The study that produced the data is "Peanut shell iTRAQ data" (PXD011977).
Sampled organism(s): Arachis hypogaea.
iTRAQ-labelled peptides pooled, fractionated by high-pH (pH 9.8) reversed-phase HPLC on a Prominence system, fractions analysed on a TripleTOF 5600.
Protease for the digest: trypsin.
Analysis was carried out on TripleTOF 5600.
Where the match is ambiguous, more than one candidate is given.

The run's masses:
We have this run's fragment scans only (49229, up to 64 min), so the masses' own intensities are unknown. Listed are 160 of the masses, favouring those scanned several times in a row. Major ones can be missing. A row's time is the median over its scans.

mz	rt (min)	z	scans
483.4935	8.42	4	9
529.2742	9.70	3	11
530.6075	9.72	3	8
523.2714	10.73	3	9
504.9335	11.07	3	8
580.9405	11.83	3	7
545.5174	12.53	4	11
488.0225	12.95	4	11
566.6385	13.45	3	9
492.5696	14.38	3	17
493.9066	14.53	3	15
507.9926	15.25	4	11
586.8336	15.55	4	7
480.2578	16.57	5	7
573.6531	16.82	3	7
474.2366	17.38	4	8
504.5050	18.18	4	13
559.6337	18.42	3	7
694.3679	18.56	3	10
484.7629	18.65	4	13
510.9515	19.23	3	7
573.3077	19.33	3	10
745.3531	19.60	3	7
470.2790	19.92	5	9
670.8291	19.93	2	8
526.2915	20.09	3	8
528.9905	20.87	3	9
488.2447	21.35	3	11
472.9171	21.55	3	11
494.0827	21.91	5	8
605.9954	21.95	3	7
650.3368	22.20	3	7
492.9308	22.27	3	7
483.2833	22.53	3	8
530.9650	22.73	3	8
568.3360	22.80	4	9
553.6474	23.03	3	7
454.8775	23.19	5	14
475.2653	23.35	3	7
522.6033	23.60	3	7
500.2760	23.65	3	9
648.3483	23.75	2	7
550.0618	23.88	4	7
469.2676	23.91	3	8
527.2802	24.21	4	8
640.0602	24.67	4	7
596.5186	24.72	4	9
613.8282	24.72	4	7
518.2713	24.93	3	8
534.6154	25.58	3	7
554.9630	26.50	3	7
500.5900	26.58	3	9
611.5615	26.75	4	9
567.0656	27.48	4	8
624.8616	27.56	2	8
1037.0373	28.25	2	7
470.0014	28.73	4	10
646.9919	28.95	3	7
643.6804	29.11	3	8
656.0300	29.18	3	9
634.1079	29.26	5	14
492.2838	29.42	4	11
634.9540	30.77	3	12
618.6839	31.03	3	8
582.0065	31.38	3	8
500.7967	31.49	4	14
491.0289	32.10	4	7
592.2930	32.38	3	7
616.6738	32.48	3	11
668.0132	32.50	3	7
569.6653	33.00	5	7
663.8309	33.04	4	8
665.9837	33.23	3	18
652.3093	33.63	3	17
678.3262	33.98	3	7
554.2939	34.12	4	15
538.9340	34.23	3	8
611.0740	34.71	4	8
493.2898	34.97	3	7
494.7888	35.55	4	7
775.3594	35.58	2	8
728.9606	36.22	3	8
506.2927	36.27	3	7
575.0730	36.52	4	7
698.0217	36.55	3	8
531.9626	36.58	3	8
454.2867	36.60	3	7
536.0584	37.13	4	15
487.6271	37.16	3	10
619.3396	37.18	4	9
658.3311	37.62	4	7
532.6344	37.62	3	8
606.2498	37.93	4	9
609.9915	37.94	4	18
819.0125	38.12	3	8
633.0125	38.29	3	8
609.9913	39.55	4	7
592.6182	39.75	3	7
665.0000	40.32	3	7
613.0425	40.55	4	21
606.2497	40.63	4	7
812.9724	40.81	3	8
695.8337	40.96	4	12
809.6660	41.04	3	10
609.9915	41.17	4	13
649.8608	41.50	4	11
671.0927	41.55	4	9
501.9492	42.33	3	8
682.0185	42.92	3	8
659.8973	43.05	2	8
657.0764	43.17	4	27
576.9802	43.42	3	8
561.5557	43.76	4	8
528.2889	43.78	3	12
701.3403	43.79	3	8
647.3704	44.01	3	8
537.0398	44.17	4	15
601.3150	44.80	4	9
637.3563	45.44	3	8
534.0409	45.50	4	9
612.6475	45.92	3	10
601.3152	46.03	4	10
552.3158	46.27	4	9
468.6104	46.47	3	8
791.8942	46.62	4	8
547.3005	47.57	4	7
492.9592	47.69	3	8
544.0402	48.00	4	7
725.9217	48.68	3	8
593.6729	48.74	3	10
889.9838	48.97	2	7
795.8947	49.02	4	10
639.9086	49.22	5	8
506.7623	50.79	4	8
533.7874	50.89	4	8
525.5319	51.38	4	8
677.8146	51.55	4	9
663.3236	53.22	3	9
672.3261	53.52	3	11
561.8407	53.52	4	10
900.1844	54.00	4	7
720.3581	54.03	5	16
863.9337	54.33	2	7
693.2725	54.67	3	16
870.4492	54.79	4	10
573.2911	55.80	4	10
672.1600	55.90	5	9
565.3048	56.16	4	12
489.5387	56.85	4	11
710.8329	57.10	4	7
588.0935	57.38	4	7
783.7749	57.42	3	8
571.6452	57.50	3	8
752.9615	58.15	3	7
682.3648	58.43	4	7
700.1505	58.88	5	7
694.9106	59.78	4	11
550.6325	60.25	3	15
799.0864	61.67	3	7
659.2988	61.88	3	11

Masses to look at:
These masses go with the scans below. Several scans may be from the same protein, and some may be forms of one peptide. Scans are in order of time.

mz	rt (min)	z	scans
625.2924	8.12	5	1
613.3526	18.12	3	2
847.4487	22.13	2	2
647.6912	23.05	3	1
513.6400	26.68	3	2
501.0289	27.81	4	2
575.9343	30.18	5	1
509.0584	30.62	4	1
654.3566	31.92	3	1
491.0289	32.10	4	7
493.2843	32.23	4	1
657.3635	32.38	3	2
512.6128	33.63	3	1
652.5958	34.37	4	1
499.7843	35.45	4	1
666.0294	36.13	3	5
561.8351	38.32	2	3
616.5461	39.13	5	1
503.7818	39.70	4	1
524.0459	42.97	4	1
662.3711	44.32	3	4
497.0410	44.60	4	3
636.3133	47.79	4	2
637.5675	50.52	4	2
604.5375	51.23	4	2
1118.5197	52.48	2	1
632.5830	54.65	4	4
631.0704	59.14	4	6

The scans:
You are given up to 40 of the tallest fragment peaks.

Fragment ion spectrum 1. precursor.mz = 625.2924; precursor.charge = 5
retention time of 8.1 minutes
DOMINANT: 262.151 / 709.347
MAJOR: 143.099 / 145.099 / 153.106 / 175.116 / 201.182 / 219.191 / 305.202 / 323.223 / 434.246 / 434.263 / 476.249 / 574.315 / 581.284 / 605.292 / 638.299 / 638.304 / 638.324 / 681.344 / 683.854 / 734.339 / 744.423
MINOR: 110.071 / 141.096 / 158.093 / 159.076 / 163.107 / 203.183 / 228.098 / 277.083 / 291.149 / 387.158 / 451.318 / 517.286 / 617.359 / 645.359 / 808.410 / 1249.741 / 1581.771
Peptide matches:
#1 (+304.21)-EM(+15.99)GAVQDSTGSSASQAEK(+304.21)EEVDSR, very strong, 99%
Protein: RRM domain-containing protein (Ahy_A09g042954, A0A445BH67)
Marked peaks: 158.09 y1-NH3, 159.08 int(TG), 175.12 y1, 262.15 y2, 434.26 b1, 476.25 y4, 517.29 b2-CH4SO, 574.32 b3-CH4SO, 581.28 b2, 605.29 y5, 638.30 b3, 681.34 a4, 683.85 y9 2+, 709.35 b4, 734.34 y6, 744.42 b5-CH4SO, 808.41 b5, 1581.77 y11

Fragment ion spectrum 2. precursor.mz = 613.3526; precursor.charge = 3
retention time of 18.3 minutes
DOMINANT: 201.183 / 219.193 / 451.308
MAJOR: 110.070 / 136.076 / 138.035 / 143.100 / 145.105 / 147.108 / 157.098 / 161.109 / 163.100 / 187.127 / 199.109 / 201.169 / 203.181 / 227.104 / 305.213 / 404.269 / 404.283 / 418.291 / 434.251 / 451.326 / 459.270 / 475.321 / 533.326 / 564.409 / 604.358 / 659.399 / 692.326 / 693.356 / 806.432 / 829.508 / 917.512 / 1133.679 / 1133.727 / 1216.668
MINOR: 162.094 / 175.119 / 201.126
Peptide matches: unidentified

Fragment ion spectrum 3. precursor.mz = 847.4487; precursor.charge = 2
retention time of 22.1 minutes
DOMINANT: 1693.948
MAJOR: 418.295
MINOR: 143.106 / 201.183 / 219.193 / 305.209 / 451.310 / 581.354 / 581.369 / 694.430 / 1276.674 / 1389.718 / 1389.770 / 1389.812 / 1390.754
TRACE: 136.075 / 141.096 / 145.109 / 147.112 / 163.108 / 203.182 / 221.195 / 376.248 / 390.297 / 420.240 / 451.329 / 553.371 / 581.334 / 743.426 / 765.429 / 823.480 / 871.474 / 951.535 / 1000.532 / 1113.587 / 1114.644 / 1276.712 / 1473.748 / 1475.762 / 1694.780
Peptide matches:
#1 (+304.21)-LFEAWYEK(+304.21), strong, 85%
Protein: Uncharacterized protein (Ahy_B09g094782, A0A444XC62)
Marked peaks: 136.08 imm. Y, 305.21 cleaved tag, 390.30 a1, 418.30 b1, 451.31 y1, 694.43 b3, 743.43 y3, 765.43 b4, 951.54 b5, 1000.53 y5, 1276.67 y7, 1693.95 prec

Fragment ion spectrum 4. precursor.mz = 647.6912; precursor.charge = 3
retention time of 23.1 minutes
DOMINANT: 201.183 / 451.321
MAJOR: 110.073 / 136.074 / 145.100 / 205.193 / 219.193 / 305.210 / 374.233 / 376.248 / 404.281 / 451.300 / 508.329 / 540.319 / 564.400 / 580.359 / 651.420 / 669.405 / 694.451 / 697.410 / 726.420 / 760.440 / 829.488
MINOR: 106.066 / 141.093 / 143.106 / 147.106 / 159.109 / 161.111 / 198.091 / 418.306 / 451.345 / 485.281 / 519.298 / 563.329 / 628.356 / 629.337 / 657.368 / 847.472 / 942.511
Peptide matches:
#1 (+304.21)-INDISQSEVSLK(+304.21), very strong, 99%
Protein: Uncharacterized protein (Ahy_A06g028755, A0A445CRR2)
Marked peaks: 305.21 cleaved tag, 418.31 b1, 451.32 y1, 564.40 y2, 629.34 b3-H2O, 651.42 y3, 760.44 b4, 829.49 b5-H2O, 847.47 b5

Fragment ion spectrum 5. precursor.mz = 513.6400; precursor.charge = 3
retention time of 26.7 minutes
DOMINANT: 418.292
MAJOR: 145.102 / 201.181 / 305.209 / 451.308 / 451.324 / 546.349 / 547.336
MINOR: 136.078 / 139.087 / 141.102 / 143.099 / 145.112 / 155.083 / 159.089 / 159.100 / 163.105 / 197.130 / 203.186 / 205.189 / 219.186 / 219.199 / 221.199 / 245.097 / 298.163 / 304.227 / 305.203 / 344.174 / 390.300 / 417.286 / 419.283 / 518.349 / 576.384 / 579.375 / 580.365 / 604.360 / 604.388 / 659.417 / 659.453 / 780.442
Peptide matches:
#1 (+304.21)-LQLVEAEK(+304.21) selected as M+1, strong, 90%
Protein: V-type proton ATPase subunit E (Ahy_A02g009944, A0A445EIJ9)
Marked peaks: 305.21 cleaved tag, 390.30 a1, 418.29 b1, 451.32 y1, 518.35 a2, 546.35 b2, 580.37 y2, 659.45 b3, 780.44 y4

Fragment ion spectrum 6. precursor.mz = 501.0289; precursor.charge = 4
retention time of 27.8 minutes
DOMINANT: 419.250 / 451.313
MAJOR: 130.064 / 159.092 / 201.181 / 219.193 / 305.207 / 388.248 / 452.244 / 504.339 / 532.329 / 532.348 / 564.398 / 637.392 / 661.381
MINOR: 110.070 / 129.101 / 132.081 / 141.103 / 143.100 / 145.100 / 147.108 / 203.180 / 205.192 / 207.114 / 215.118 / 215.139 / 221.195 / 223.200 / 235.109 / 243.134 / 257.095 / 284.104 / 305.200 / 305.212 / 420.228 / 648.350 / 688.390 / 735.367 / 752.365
Peptide matches:
#1 (+304.21)-NIELEGSFDQIK(+304.21), strong, 90%
Protein: Zinc finger CCCH domain-containing protein (Ahy_B09g099446, A0A444XUN6)
Marked peaks: 305.21 cleaved tag, 419.25 b1, 451.31 y1, 504.34 a2, 532.35 b2, 564.40 y2, 661.38 b3, 735.37 y10 2+

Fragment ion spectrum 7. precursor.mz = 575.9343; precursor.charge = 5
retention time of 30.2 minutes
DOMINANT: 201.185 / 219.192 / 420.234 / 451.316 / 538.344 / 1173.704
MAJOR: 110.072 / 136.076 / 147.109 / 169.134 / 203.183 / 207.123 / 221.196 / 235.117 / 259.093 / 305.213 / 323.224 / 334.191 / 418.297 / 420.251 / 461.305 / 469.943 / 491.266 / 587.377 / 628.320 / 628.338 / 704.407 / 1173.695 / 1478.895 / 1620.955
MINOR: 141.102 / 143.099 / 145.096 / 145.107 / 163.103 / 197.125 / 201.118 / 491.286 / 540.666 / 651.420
Peptide matches:
#1 (+304.21)-DAHLK(+304.21)PHVLPVFFDISK(+304.21), very strong, 99%
Protein: glutamate synthase (ferredoxin) (Ahy_B06g080360, A0A444YHX7)
Marked peaks: 110.07 imm. H, 169.13 int(PV-CO), 197.13 int(PV), 201.12 int(IS), 207.12 int(PH-CO), 235.12 int(PH), 305.21 cleaved tag, 420.23 b1, 451.32 y1, 469.94 b7 3+, 491.27 int(PVFF), 491.29 b2, 538.34 y2, 540.67 b9 3+, 587.38 b5 2+, 628.34 b3, 651.42 y3, 704.41 b7 2+, 1173.70 b5

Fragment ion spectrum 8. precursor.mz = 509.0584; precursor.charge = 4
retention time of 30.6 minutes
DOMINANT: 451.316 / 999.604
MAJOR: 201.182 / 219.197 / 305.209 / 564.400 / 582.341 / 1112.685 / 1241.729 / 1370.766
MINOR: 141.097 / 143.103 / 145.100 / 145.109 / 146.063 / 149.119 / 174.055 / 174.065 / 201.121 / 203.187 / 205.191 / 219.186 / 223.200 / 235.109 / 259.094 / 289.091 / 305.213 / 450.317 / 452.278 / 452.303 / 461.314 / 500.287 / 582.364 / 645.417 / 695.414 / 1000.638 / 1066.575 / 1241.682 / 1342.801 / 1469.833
Peptide matches:
#1 (+304.21)-FK(+304.21)DIEEVIK(+304.21), very strong, 99%
Protein: aldehyde dehydrogenase (NAD(+)) (Ahy_B01g054897, A0A445AUI1)
Marked peaks: 259.09 int(EE), 305.21 cleaved tag, 451.32 y1, 452.28 b1, 564.40 y2, 999.60 b3, 1112.69 b4, 1241.73 b5, 1370.77 b6, 1469.83 b7

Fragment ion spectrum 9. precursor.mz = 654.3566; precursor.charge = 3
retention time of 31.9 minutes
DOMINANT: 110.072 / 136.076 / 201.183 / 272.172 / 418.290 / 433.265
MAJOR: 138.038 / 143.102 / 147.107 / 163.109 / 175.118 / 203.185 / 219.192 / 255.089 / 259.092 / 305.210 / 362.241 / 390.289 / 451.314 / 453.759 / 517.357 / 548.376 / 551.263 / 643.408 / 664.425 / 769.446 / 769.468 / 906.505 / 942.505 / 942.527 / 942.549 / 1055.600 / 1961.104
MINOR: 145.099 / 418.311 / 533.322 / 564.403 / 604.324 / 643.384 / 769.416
Peptide matches:
#1 (+304.21)-LVFYDLHGGGFK(+304.21), very strong, 99%
Protein: Lysine--tRNA ligase (Ahy_A01g001534, A0A445ENV4)
Marked peaks: 110.07 imm. H, 136.08 imm. Y, 305.21 cleaved tag, 390.29 a1, 418.29 b1, 451.31 y1, 453.76 y6 2+, 517.36 b2, 664.43 b3, 769.45 y5, 906.51 y6, 942.53 b5, 1055.60 b6, 1961.10 prec

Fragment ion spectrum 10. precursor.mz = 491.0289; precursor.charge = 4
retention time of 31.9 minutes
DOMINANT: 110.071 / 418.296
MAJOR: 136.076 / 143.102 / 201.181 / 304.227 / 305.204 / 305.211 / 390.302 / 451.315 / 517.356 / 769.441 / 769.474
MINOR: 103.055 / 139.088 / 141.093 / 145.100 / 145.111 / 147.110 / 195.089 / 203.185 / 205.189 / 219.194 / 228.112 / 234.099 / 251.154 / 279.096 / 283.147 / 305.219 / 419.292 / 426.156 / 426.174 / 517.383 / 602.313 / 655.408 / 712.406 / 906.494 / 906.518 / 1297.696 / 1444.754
Same neutral mass as scan 9, at another charge and at about the same time. Shared peaks include that scan's b1, b2, y1, y5 and y6.
Peptide matches:
#1 (+304.21)-LVFYDLHGGGFK(+304.21), very strong, 99%
Protein: Lysine--tRNA ligase (Ahy_A01g001534, A0A445ENV4)
Marked peaks: 110.07 imm. H, 136.08 imm. Y, 195.09 int(HG), 251.15 int(LH), 279.10 int(YD), 305.21 cleaved tag, 390.30 a1, 418.30 b1, 451.32 y1, 517.36 b2, 655.41 y3, 712.41 y4, 769.44 y5, 906.52 y6, 1297.70 y9, 1444.75 y10

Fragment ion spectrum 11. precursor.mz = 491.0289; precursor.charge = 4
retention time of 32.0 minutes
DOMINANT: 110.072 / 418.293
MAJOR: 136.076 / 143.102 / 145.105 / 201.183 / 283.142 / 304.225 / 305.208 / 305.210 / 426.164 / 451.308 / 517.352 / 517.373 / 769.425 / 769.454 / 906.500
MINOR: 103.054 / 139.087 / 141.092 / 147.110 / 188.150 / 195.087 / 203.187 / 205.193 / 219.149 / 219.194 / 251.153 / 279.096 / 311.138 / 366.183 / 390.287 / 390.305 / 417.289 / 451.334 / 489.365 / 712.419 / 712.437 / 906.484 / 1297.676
The same precursor as scan 10 and at about the same time. Recurring here: scan 10's b1, y1, y5, y6 and y9.
Peptide matches:
#1 (+304.21)-LVFYDLHGGGFK(+304.21), very strong, 99%
Protein: Lysine--tRNA ligase (Ahy_A01g001534, A0A445ENV4)
Marked peaks: 110.07 imm. H, 136.08 imm. Y, 195.09 int(HG), 251.15 int(LH), 279.10 int(YD), 283.14 int(FY-CO), 305.21 cleaved tag, 311.14 int(FY), 390.31 a1, 418.29 b1, 426.16 int(FYD), 451.31 y1, 489.37 a2, 517.37 b2, 712.44 y4, 769.45 y5, 906.50 y6, 1297.68 y9

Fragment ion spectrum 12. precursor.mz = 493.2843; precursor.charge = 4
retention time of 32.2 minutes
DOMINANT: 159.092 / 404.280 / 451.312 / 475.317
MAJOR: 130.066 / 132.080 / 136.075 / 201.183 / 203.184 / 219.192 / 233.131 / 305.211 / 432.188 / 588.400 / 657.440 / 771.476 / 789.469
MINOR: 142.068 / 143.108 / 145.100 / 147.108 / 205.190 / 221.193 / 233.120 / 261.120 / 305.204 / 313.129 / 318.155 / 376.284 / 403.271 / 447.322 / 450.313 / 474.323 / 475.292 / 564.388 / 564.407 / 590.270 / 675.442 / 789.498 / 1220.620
Peptide matches:
#1 (+304.21)-VALSNPYGNWIK(+304.21), very strong, 99%
Protein: glutamate synthase (ferredoxin) (Ahy_B06g080360, A0A444YHX7)
Marked peaks: 136.08 imm. Y, 159.09 imm. W, 233.13 int(PY-CO), 261.12 int(PY), 305.21 cleaved tag, 376.28 a1, 404.28 b1, 432.19 int(NPYG), 447.32 a2, 451.31 y1, 475.32 b2, 564.41 y2, 588.40 b3, 657.44 b4-H2O, 675.44 b4, 771.48 b5-H2O, 789.47 b5, 1220.62 b9

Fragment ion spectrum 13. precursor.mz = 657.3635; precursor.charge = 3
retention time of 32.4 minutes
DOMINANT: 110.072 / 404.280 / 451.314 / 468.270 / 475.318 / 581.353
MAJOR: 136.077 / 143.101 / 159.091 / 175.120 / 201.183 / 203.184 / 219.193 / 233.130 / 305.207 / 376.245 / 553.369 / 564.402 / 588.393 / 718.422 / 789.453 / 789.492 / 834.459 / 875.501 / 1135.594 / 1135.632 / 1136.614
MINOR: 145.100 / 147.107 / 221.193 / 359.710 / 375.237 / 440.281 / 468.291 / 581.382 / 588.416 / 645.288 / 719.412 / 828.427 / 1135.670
The same neutral mass as scan 12, at another charge and at about the same time. The peaks in common include scan 12's b1, b2, b3, y1 and y2.
Peptide matches:
#1 (+304.21)-VALSNPYGNWIK(+304.21), very strong, 99%
Protein: glutamate synthase (ferredoxin) (Ahy_B06g080360, A0A444YHX7)
Marked peaks: 136.08 imm. Y, 159.09 imm. W, 305.21 cleaved tag, 404.28 b1, 451.31 y1, 475.32 b2, 564.40 y2, 588.39 b3, 789.49 b5

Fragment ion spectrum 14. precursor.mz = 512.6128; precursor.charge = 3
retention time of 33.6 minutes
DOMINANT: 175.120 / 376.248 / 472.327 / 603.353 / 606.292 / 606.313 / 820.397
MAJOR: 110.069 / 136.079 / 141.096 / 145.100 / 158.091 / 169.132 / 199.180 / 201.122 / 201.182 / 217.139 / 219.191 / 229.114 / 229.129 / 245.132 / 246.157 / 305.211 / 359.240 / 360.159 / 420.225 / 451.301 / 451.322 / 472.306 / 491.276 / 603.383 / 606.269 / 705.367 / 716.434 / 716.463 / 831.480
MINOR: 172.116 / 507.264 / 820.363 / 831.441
Peptide matches:
#1 (+304.21)-ADDVDLMIIAR, very strong, 99%
Protein: C2H2-type domain-containing protein (Ahy_A07g033220, A0A445C8I5)
Marked peaks: 158.09 y1-NH3, 175.12 y1, 217.14 int(LM-CO), 229.13 y2-NH3, 245.13 int(LM), 246.16 y2, 305.21 cleaved tag, 359.24 y3, 360.16 int(DLM), 376.25 b1, 472.33 y4, 491.28 b2, 603.35 y5, 606.31 b3, 705.37 b4, 716.46 y6, 820.40 b5, 831.48 y7

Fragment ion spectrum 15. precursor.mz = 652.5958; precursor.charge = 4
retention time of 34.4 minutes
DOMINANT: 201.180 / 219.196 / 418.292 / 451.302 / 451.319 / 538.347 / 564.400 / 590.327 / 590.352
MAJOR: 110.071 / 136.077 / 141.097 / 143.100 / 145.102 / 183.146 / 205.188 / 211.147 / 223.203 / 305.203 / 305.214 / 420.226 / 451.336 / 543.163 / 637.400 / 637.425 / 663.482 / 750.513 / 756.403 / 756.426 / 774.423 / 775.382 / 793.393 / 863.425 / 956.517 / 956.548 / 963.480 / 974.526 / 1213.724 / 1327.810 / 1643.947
Peptide matches:
#1 (+304.21)-LGDPSLSLEDDNSPIIVSK(+304.21), strong, 90%
Protein: Enoyl reductase (ER) domain-containing protein (Ahy_A10g048848, A0A445B632)
Marked peaks: 305.21 cleaved tag, 418.29 b1, 451.32 y1, 538.35 y2, 590.35 b3, 637.43 y3, 750.51 y4, 756.43 b5-H2O, 774.42 b5, 956.55 b7-H2O, 974.53 b7

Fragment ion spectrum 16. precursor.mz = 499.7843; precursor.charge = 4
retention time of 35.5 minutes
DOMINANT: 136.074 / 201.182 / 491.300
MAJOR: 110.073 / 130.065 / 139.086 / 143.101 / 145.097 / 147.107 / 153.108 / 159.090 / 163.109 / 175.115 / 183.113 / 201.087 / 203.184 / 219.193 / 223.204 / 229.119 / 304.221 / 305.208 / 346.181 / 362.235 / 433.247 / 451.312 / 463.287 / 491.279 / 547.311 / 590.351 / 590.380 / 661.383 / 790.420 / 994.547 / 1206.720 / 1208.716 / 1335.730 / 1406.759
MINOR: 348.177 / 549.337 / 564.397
Peptide matches:
#1 (+304.21)-WVAEIVEEEK(+304.21)R, very strong, 99%
Protein: BAG domain-containing protein (Ahy_B03g067376, A0A445A6Q1)
Marked peaks: 159.09 imm. W, 175.12 y1, 304.22 y2 2+, 305.21 cleaved tag, 433.25 y4 2+, 463.29 a1, 491.30 b1, 547.31 y6 2+, 590.35 b2, 590.38 y2-NH3, 661.38 b3, 790.42 b4, 994.55 y5, 1206.72 y7, 1335.73 y8, 1406.76 y9

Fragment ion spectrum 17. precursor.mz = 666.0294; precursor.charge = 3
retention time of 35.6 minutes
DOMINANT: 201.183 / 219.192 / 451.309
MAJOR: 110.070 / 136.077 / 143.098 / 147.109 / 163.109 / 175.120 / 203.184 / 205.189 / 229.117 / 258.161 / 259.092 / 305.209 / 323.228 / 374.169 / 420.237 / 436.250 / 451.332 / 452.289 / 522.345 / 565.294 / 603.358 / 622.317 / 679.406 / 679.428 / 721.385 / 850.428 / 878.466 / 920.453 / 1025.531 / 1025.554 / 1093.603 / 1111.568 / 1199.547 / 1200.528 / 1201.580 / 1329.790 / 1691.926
Peptide matches:
#1 (+304.21)-WVAEIVEEEK(+304.21)R, weak, 60%
Protein: BAG domain-containing protein (Ahy_B03g067376, A0A445A6Q1), if the peptide is right
Marked peaks: 175.12 y1, 305.21 cleaved tag, 1093.60 y6

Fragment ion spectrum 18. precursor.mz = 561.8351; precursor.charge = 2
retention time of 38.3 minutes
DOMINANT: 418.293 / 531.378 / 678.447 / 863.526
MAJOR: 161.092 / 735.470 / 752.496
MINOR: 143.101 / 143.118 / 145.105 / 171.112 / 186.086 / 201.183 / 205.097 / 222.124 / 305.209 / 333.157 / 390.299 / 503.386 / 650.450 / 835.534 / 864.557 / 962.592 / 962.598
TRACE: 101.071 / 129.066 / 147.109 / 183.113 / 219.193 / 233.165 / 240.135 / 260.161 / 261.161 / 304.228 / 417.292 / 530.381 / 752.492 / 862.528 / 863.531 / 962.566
Peptide matches:
#1 (+304.21)-LLFGQVAA, very strong, 99%
Protein: V-type proton ATPase subunit E (Ahy_A02g009944, A0A445EIJ9)
Marked peaks: 101.07 imm. Q, 143.12 int(VA-CO), 161.09 y2, 171.11 int(VA), 186.09 int(GQ), 205.10 int(FG), 233.17 int(LF-CO), 260.16 y3, 261.16 int(LF), 305.21 cleaved tag, 333.16 int(FGQ), 390.30 a1, 418.29 b1, 503.39 a2, 531.38 b2, 650.45 a3, 678.45 b3, 735.47 b4, 835.53 a5, 863.53 b5, 962.60 b6

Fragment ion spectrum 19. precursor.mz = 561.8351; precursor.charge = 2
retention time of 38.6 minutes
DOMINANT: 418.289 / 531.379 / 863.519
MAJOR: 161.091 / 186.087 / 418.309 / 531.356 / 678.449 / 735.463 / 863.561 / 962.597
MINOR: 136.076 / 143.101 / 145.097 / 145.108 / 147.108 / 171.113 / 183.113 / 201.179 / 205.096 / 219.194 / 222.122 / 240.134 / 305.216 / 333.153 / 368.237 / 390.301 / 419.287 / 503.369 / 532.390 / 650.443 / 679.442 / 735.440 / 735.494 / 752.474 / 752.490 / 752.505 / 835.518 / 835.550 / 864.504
The same precursor as scan 18 and at about the same time. The peaks in common include that scan's b1, b2, b3, b4, b5, b6 and y2.
Peptide matches:
#1 (+304.21)-LLFGQVAA, very strong, 99%
Protein: V-type proton ATPase subunit E (Ahy_A02g009944, A0A445EIJ9)
Marked peaks: 161.09 y2, 171.11 int(VA), 186.09 int(GQ), 205.10 int(FG), 305.22 cleaved tag, 333.15 int(FGQ), 390.30 a1, 418.29 b1, 419.29 b1 isotope, 503.37 a2, 531.38 b2, 532.39 b2 isotope, 650.44 a3, 678.45 b3, 679.44 b3 isotope, 735.46 b4, 863.52 b5, 962.60 b6

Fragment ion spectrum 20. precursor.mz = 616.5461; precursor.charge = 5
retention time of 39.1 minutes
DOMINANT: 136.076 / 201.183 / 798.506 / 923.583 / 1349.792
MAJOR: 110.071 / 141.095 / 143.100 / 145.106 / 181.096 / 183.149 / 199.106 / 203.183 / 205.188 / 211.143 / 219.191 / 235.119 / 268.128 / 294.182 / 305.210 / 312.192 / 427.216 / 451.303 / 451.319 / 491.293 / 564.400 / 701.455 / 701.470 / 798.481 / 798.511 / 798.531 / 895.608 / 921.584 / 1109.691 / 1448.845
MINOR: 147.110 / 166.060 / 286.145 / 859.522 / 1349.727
Peptide matches:
#1 (+304.21)-WK(+304.21)PLTDVVDGYSPTLPHLK(+304.21), very strong, 99%
Protein: glutamate synthase (ferredoxin) (Ahy_B06g080360, A0A444YHX7)
Marked peaks: 110.07 imm. H, 136.08 imm. Y, 181.10 int(PT-H2O), 183.15 int(PL-CO), 199.11 int(PT), 211.14 int(PL), 235.12 int(PH), 294.18 int(PLT-H2O), 305.21 cleaved tag, 312.19 int(PLT), 427.22 int(PLTD), 451.32 y1, 491.29 b1, 564.40 y2, 701.46 y3, 798.51 y4, 895.61 a2, 923.58 b2, 1109.69 y7, 1349.79 b6, 1448.85 b7

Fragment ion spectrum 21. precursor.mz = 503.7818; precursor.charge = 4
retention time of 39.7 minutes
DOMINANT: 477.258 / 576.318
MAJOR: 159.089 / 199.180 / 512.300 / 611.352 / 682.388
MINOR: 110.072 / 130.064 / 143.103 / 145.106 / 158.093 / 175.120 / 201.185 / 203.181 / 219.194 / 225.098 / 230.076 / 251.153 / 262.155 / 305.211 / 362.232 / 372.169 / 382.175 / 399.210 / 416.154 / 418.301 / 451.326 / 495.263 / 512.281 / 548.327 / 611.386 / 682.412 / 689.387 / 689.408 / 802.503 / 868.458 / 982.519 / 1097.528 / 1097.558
Peptide matches:
#1 (+304.21)-GDVLLIDNWAVLHSR, very strong, 99%
Protein: TauD/TfdA-like domain-containing protein (Ahy_B08g094427, A0A444Y8W7)
Marked peaks: 110.07 imm. H, 158.09 y1-NH3, 159.09 imm. W, 175.12 y1, 225.10 int(HS), 230.08 int(DN), 251.15 int(LH), 262.16 y2, 305.21 cleaved tag, 362.23 b1, 372.17 int(NWA), 382.18 y3-NH3, 399.21 y3, 416.15 int(DNW), 477.26 b2, 495.26 y4-NH3, 512.30 y4, 548.33 a3, 576.32 b3, 611.35 y5, 682.39 y6, 689.41 b4, 802.50 b5, 868.46 y7, 982.52 y8, 1097.56 y9

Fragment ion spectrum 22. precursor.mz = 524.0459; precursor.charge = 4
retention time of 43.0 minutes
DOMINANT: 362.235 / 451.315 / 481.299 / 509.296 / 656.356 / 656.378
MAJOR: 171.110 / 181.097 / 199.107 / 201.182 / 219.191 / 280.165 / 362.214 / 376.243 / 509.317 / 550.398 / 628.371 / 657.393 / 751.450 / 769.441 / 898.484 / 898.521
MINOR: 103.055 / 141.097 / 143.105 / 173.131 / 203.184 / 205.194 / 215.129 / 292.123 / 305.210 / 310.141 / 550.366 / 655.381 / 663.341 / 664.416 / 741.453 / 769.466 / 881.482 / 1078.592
Peptide matches:
#1 (+304.21)-GFFIEPTVFSNVK(+304.21), very strong, 99%
Protein: aldehyde dehydrogenase (NAD(+)) (Ahy_B01g054897, A0A445AUI1)
Marked peaks: 171.11 int(PT-CO), 181.10 int(PT-H2O), 199.11 int(PT), 305.21 cleaved tag, 362.24 b1, 376.24 y4 2+, 451.32 y1, 481.30 a2, 509.30 b2, 550.40 y2, 628.37 a3, 656.38 b3, 657.39 b3 isotope, 664.42 y3, 741.45 a4, 751.45 y4, 769.47 b4, 881.48 y5-NH3, 898.48 b5, 898.52 y5, 1078.59 b7-H2O

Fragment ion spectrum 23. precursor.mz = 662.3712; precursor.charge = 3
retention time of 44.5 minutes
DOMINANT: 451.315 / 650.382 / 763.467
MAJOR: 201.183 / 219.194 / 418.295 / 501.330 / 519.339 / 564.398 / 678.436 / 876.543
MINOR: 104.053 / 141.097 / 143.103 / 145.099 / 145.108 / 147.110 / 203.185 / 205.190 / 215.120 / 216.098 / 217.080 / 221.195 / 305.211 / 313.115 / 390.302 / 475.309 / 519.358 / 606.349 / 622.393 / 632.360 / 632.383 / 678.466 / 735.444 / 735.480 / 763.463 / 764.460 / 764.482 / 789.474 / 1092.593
Peptide matches:
#1 (+304.21)-LTMLLTDSQNIK(+304.21), very strong, 99%
Protein: Lysine--tRNA ligase (Ahy_A01g001534, A0A445ENV4)
Marked peaks: 104.05 imm. M, 216.10 int(SQ), 217.08 int(TD), 305.21 cleaved tag, 390.30 a1, 418.30 b1, 451.32 y1, 501.33 b2-H2O, 519.34 b2, 564.40 y2, 622.39 a3, 632.38 b3-H2O, 650.38 b3, 678.44 y3, 763.47 b4, 764.46 b4 isotope, 764.48 b4 isotope, 789.47 y4-NH3, 876.54 b5

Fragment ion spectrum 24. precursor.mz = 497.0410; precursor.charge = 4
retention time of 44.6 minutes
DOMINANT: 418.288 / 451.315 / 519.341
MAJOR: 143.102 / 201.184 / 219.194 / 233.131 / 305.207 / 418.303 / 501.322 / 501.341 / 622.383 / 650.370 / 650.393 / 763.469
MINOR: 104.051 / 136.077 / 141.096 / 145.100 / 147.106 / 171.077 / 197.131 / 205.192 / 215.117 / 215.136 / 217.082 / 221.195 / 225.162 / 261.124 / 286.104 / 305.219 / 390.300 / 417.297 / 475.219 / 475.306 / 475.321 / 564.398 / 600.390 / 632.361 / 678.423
The same neutral mass as scan 23, at another charge and at about the same time. Recurring here: that scan's b1, b2, b3, b4, y1, y2 and y3.
Peptide matches:
#1 (+304.21)-LTMLLTDSQNIK(+304.21), very strong, 99%
Protein: Lysine--tRNA ligase (Ahy_A01g001534, A0A445ENV4)
Marked peaks: 104.05 imm. M, 197.13 int(LT-H2O), 215.14 int(LT), 217.08 int(TD), 305.21 cleaved tag, 390.30 a1, 418.30 b1, 451.32 y1, 501.34 b2-H2O, 519.34 b2, 564.40 y2, 622.38 a3, 632.36 b3-H2O, 650.39 b3, 678.42 y3, 763.47 b4

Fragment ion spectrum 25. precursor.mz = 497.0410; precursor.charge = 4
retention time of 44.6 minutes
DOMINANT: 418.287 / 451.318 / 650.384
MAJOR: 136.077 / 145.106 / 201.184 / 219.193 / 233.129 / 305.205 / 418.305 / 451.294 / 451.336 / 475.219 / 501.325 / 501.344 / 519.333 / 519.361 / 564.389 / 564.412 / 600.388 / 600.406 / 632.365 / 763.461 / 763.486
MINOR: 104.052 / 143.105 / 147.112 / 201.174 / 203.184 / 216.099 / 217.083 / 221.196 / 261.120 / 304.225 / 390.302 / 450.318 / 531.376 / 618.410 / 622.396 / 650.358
Same precursor as scan 24 and at about the same time. The peaks in common include scan 24's b1, b2, b3, b4, y1 and y2.
Peptide matches:
#1 (+304.21)-LTMLLTDSQNIK(+304.21), very strong, 99%
Protein: Lysine--tRNA ligase (Ahy_A01g001534, A0A445ENV4)
Marked peaks: 104.05 imm. M, 390.30 a1, 418.31 b1, 451.32 y1, 501.33 b2-H2O, 519.33 b2, 564.41 y2, 622.40 a3, 632.37 b3-H2O, 650.38 b3, 763.46 b4

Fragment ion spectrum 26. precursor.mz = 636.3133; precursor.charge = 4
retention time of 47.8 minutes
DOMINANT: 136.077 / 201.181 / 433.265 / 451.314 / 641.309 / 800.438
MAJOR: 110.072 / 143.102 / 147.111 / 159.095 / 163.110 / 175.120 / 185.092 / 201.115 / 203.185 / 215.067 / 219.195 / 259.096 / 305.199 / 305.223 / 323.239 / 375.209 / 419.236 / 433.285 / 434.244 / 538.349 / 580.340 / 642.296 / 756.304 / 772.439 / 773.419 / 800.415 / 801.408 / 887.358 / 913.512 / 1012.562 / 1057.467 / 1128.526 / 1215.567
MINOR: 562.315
Peptide matches:
#1 (+304.21)-QFGYIVLTTSAGIMDHEEAR, very strong, 99%
Protein: 30S ribosomal protein S8, chloroplastic (Ahy_B09g100076, A0A444XVM3)
Marked peaks: 110.07 imm. H, 136.08 imm. Y, 175.12 y1, 259.10 int(EE), 375.21 y3, 433.27 b1, 562.32 b2-H2O, 580.34 b2, 641.31 y5, 756.30 y6, 772.44 a4, 800.42 b4, 887.36 y7, 913.51 b5, 1012.56 b6, 1057.47 y9, 1128.53 y10, 1215.57 y11

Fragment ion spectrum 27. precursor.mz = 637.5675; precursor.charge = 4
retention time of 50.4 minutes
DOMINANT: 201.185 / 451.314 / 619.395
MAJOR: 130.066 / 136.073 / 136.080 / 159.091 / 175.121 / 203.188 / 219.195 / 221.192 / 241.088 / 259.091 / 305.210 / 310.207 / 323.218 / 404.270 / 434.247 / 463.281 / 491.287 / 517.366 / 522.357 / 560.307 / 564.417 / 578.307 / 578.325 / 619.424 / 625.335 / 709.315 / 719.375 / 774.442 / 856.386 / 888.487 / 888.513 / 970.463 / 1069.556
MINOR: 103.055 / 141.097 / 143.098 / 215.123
Peptide matches:
#1 (+304.21)-WSPVNWEETFNSFPAK(+304.21), strong, 90%
Protein: Beta-hexosaminidase (Ahy_B09g099560, A0A444XU92)
Marked peaks: 159.09 imm. W, 305.21 cleaved tag, 310.21 y3 2+, 451.31 y1, 463.28 a1, 491.29 b1, 522.36 y2, 560.31 b2-H2O, 578.33 b2, 619.40 y3, 774.44 b4, 888.49 b5

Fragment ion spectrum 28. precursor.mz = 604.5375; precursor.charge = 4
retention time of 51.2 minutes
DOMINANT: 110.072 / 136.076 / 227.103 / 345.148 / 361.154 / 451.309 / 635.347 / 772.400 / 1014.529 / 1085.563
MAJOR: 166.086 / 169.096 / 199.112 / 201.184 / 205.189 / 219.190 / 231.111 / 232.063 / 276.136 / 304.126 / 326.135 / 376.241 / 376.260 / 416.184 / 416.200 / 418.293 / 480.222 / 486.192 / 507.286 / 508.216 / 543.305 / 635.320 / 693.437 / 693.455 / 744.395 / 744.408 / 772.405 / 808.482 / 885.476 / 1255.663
Peptide matches:
#1 (+304.21)-AMAGHLEALGYAPEMQFQF, very strong, 99%
Protein: NADH-cytochrome b5 reductase (Ahy_A06g028971, A0A445CS99)
Marked peaks: 110.07 imm. H, 136.08 imm. Y, 166.09 y1, 276.14 y2-H2O, 376.24 b1, 486.19 int(PEMQ), 507.29 b2, 635.35 b4, 744.41 a5, 772.41 b5, 885.48 b6, 1014.53 b7, 1085.56 b8, 1255.66 b10

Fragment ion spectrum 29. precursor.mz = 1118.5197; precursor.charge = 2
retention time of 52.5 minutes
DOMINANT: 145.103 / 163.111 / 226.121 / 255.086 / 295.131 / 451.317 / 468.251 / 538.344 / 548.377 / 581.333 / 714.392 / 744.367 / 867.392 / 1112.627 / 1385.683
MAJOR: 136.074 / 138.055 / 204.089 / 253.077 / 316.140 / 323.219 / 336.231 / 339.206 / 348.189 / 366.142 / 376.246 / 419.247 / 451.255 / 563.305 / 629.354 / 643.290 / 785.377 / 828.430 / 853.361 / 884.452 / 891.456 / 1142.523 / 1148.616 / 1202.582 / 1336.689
Peptide matches: not identified

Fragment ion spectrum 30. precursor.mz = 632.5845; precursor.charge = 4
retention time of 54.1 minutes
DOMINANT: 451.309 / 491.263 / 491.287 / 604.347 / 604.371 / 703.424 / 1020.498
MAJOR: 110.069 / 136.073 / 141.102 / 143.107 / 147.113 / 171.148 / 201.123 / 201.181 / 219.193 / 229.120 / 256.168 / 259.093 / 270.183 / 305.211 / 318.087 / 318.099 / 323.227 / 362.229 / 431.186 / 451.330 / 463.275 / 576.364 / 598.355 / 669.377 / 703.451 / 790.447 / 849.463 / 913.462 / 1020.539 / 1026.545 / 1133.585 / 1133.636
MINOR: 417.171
Peptide matches:
#1 (+304.21)-GELVSDDLVVGIIDEAM(+15.99)K(+304.21), very strong, 99%
Protein: adenylate kinase (Ahy_A01g002415, A0A445ER63)
Marked peaks: 201.12 int(DL-CO), 229.12 int(DL), 256.17 int(VVG), 270.18 int(VGI), 305.21 cleaved tag, 318.09 int(SDD), 362.23 b1, 451.31 y1, 463.28 a2, 491.29 b2, 576.36 a3, 598.36 y2, 604.37 b3, 669.38 y3, 703.42 b4, 790.45 b5, 849.46 y5-CH4SO, 913.46 y5, 1020.50 b7, 1026.55 y6, 1133.59 b8

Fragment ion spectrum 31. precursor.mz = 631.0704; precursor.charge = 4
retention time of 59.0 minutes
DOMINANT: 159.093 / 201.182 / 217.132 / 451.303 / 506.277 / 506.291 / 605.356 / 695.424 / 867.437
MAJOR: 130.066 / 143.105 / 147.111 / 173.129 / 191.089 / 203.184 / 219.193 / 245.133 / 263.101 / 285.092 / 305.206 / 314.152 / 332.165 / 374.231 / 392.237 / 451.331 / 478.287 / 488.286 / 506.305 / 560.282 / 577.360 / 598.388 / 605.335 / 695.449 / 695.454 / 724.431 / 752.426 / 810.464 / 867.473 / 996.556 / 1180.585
Peptide matches:
#1 (+304.21)-SNVFDPFSLDVWDPFK(+304.21), very strong, 99%
Protein: SHSP domain-containing protein (Ahy_A03g011527, A0A445DQZ7)
Marked peaks: 159.09 imm. W, 314.15 int(PFS-H2O), 332.17 int(PFS), 392.24 b1, 451.33 y1, 478.29 a2, 488.29 b2-H2O, 506.29 b2, 577.36 a3, 598.39 y2, 605.36 b3, 695.45 y3, 724.43 a4, 752.43 b4, 810.46 y4, 867.44 b5, 996.56 y5, 1180.59 b8-H2O

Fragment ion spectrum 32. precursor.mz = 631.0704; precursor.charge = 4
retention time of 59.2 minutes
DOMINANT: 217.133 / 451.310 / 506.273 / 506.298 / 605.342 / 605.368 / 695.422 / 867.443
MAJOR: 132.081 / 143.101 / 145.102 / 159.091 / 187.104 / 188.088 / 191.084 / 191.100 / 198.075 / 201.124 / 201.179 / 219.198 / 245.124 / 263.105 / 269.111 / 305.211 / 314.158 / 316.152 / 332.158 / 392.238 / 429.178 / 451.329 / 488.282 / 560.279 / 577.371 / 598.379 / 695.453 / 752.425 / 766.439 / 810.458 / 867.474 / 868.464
Same precursor as scan 31 and at about the same time. Shared peaks include that scan's b1, b2, b3, b4, b5, y2, y3 and y4.
Peptide matches:
#1 (+304.21)-SNVFDPFSLDVWDPFK(+304.21), very strong, 99%
Protein: SHSP domain-containing protein (Ahy_A03g011527, A0A445DQZ7)
Marked peaks: 159.09 imm. W, 305.21 cleaved tag, 316.15 int(SLD), 332.16 int(PFS), 392.24 b1, 451.31 y1, 488.28 b2-H2O, 506.30 b2, 577.37 a3, 598.38 y2, 605.37 b3, 695.45 y3, 752.43 b4, 810.46 y4, 867.44 b5

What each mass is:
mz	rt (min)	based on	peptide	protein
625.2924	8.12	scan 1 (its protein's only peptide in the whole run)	(+304.21)-EM(+15.99)GAVQDSTGSSASQAEK(+304.21)EEVDSR	RRM domain-containing protein (A0A445BH67) (rests on one peptide)
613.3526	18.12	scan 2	no label	-
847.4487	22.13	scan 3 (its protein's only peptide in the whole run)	(+304.21)-LFEAWYEK(+304.21)	Uncharacterized protein (A0A444XC62) (rests on one peptide)
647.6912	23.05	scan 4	(+304.21)-INDISQSEVSLK(+304.21)	Uncharacterized protein (A0A445CRR2)
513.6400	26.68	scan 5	(+304.21)-LQLVEAEK(+304.21) selected as M+1	V-type proton ATPase subunit E (A0A445EIJ9)
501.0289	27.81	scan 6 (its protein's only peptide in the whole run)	(+304.21)-NIELEGSFDQIK(+304.21)	Zinc finger CCCH domain-containing protein (A0A444XUN6) (rests on one peptide)
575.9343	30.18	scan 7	(+304.21)-DAHLK(+304.21)PHVLPVFFDISK(+304.21)	glutamate synthase (ferredoxin) (A0A444YHX7)
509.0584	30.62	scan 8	(+304.21)-FK(+304.21)DIEEVIK(+304.21)	aldehyde dehydrogenase (NAD(+)) (A0A445AUI1)
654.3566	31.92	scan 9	(+304.21)-LVFYDLHGGGFK(+304.21)	Lysine--tRNA ligase (A0A445ENV4)
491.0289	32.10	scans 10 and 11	(+304.21)-LVFYDLHGGGFK(+304.21)	Lysine--tRNA ligase (A0A445ENV4)
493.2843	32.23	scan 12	(+304.21)-VALSNPYGNWIK(+304.21)	glutamate synthase (ferredoxin) (A0A444YHX7)
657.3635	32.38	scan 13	(+304.21)-VALSNPYGNWIK(+304.21)	glutamate synthase (ferredoxin) (A0A444YHX7)
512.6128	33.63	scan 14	(+304.21)-ADDVDLMIIAR	C2H2-type domain-containing protein (A0A445C8I5)
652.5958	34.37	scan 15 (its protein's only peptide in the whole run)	(+304.21)-LGDPSLSLEDDNSPIIVSK(+304.21)	Enoyl reductase (ER) domain-containing protein (A0A445B632) (rests on one peptide)
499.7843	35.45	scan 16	(+304.21)-WVAEIVEEEK(+304.21)R	BAG domain-containing protein (A0A445A6Q1)
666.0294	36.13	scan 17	(+304.21)-WVAEIVEEEK(+304.21)R (uncertain)	BAG domain-containing protein (A0A445A6Q1), if the peptide is right
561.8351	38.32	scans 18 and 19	(+304.21)-LLFGQVAA	V-type proton ATPase subunit E (A0A445EIJ9)
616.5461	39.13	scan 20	(+304.21)-WK(+304.21)PLTDVVDGYSPTLPHLK(+304.21)	glutamate synthase (ferredoxin) (A0A444YHX7)
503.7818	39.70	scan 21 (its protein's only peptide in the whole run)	(+304.21)-GDVLLIDNWAVLHSR	TauD/TfdA-like domain-containing protein (A0A444Y8W7) (rests on one peptide)
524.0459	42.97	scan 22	(+304.21)-GFFIEPTVFSNVK(+304.21)	aldehyde dehydrogenase (NAD(+)) (A0A445AUI1)
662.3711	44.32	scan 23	(+304.21)-LTMLLTDSQNIK(+304.21)	Lysine--tRNA ligase (A0A445ENV4)
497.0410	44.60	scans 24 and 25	(+304.21)-LTMLLTDSQNIK(+304.21)	Lysine--tRNA ligase (A0A445ENV4)
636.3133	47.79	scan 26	(+304.21)-QFGYIVLTTSAGIMDHEEAR	30S ribosomal protein S8, chloroplastic (A0A444XVM3)
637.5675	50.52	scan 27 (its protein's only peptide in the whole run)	(+304.21)-WSPVNWEETFNSFPAK(+304.21)	Beta-hexosaminidase (A0A444XU92) (rests on one peptide)
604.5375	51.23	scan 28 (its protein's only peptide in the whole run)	(+304.21)-AMAGHLEALGYAPEMQFQF	NADH-cytochrome b5 reductase (A0A445CS99) (rests on one peptide)
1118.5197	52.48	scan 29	no label	-
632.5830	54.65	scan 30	(+304.21)-GELVSDDLVVGIIDEAM(+15.99)K(+304.21)	adenylate kinase (A0A445ER63)
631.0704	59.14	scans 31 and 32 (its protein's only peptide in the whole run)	(+304.21)-SNVFDPFSLDVWDPFK(+304.21)	SHSP domain-containing protein (A0A445DQZ7) (rests on one peptide)

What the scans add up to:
- Scans 5, 18 and 19: 2 peptides of V-type proton ATPase subunit E (Ahy_A02g009944, A0A445EIJ9). These scans cover residues 41-48 and 223-230 of its 230 residues.
- Scans 7, 12, 13 and 20: 3 peptides of glutamate synthase (ferredoxin) (Ahy_B06g080360, A0A444YHX7). These scans cover residues 522-533, 669-685 and 1049-1067 of its 1661 residues.
- Scans 8 and 22: 2 peptides of aldehyde dehydrogenase (NAD(+)) (Ahy_B01g054897, A0A445AUI1). These scans cover residues 417-429 and 449-457 of its 540 residues.
- Scans 9, 10, 11, 23, 24 and 25: 2 peptides of Lysine--tRNA ligase (Ahy_A01g001534, A0A445ENV4). These scans cover residues 172-183 and 609-620 of its 632 residues.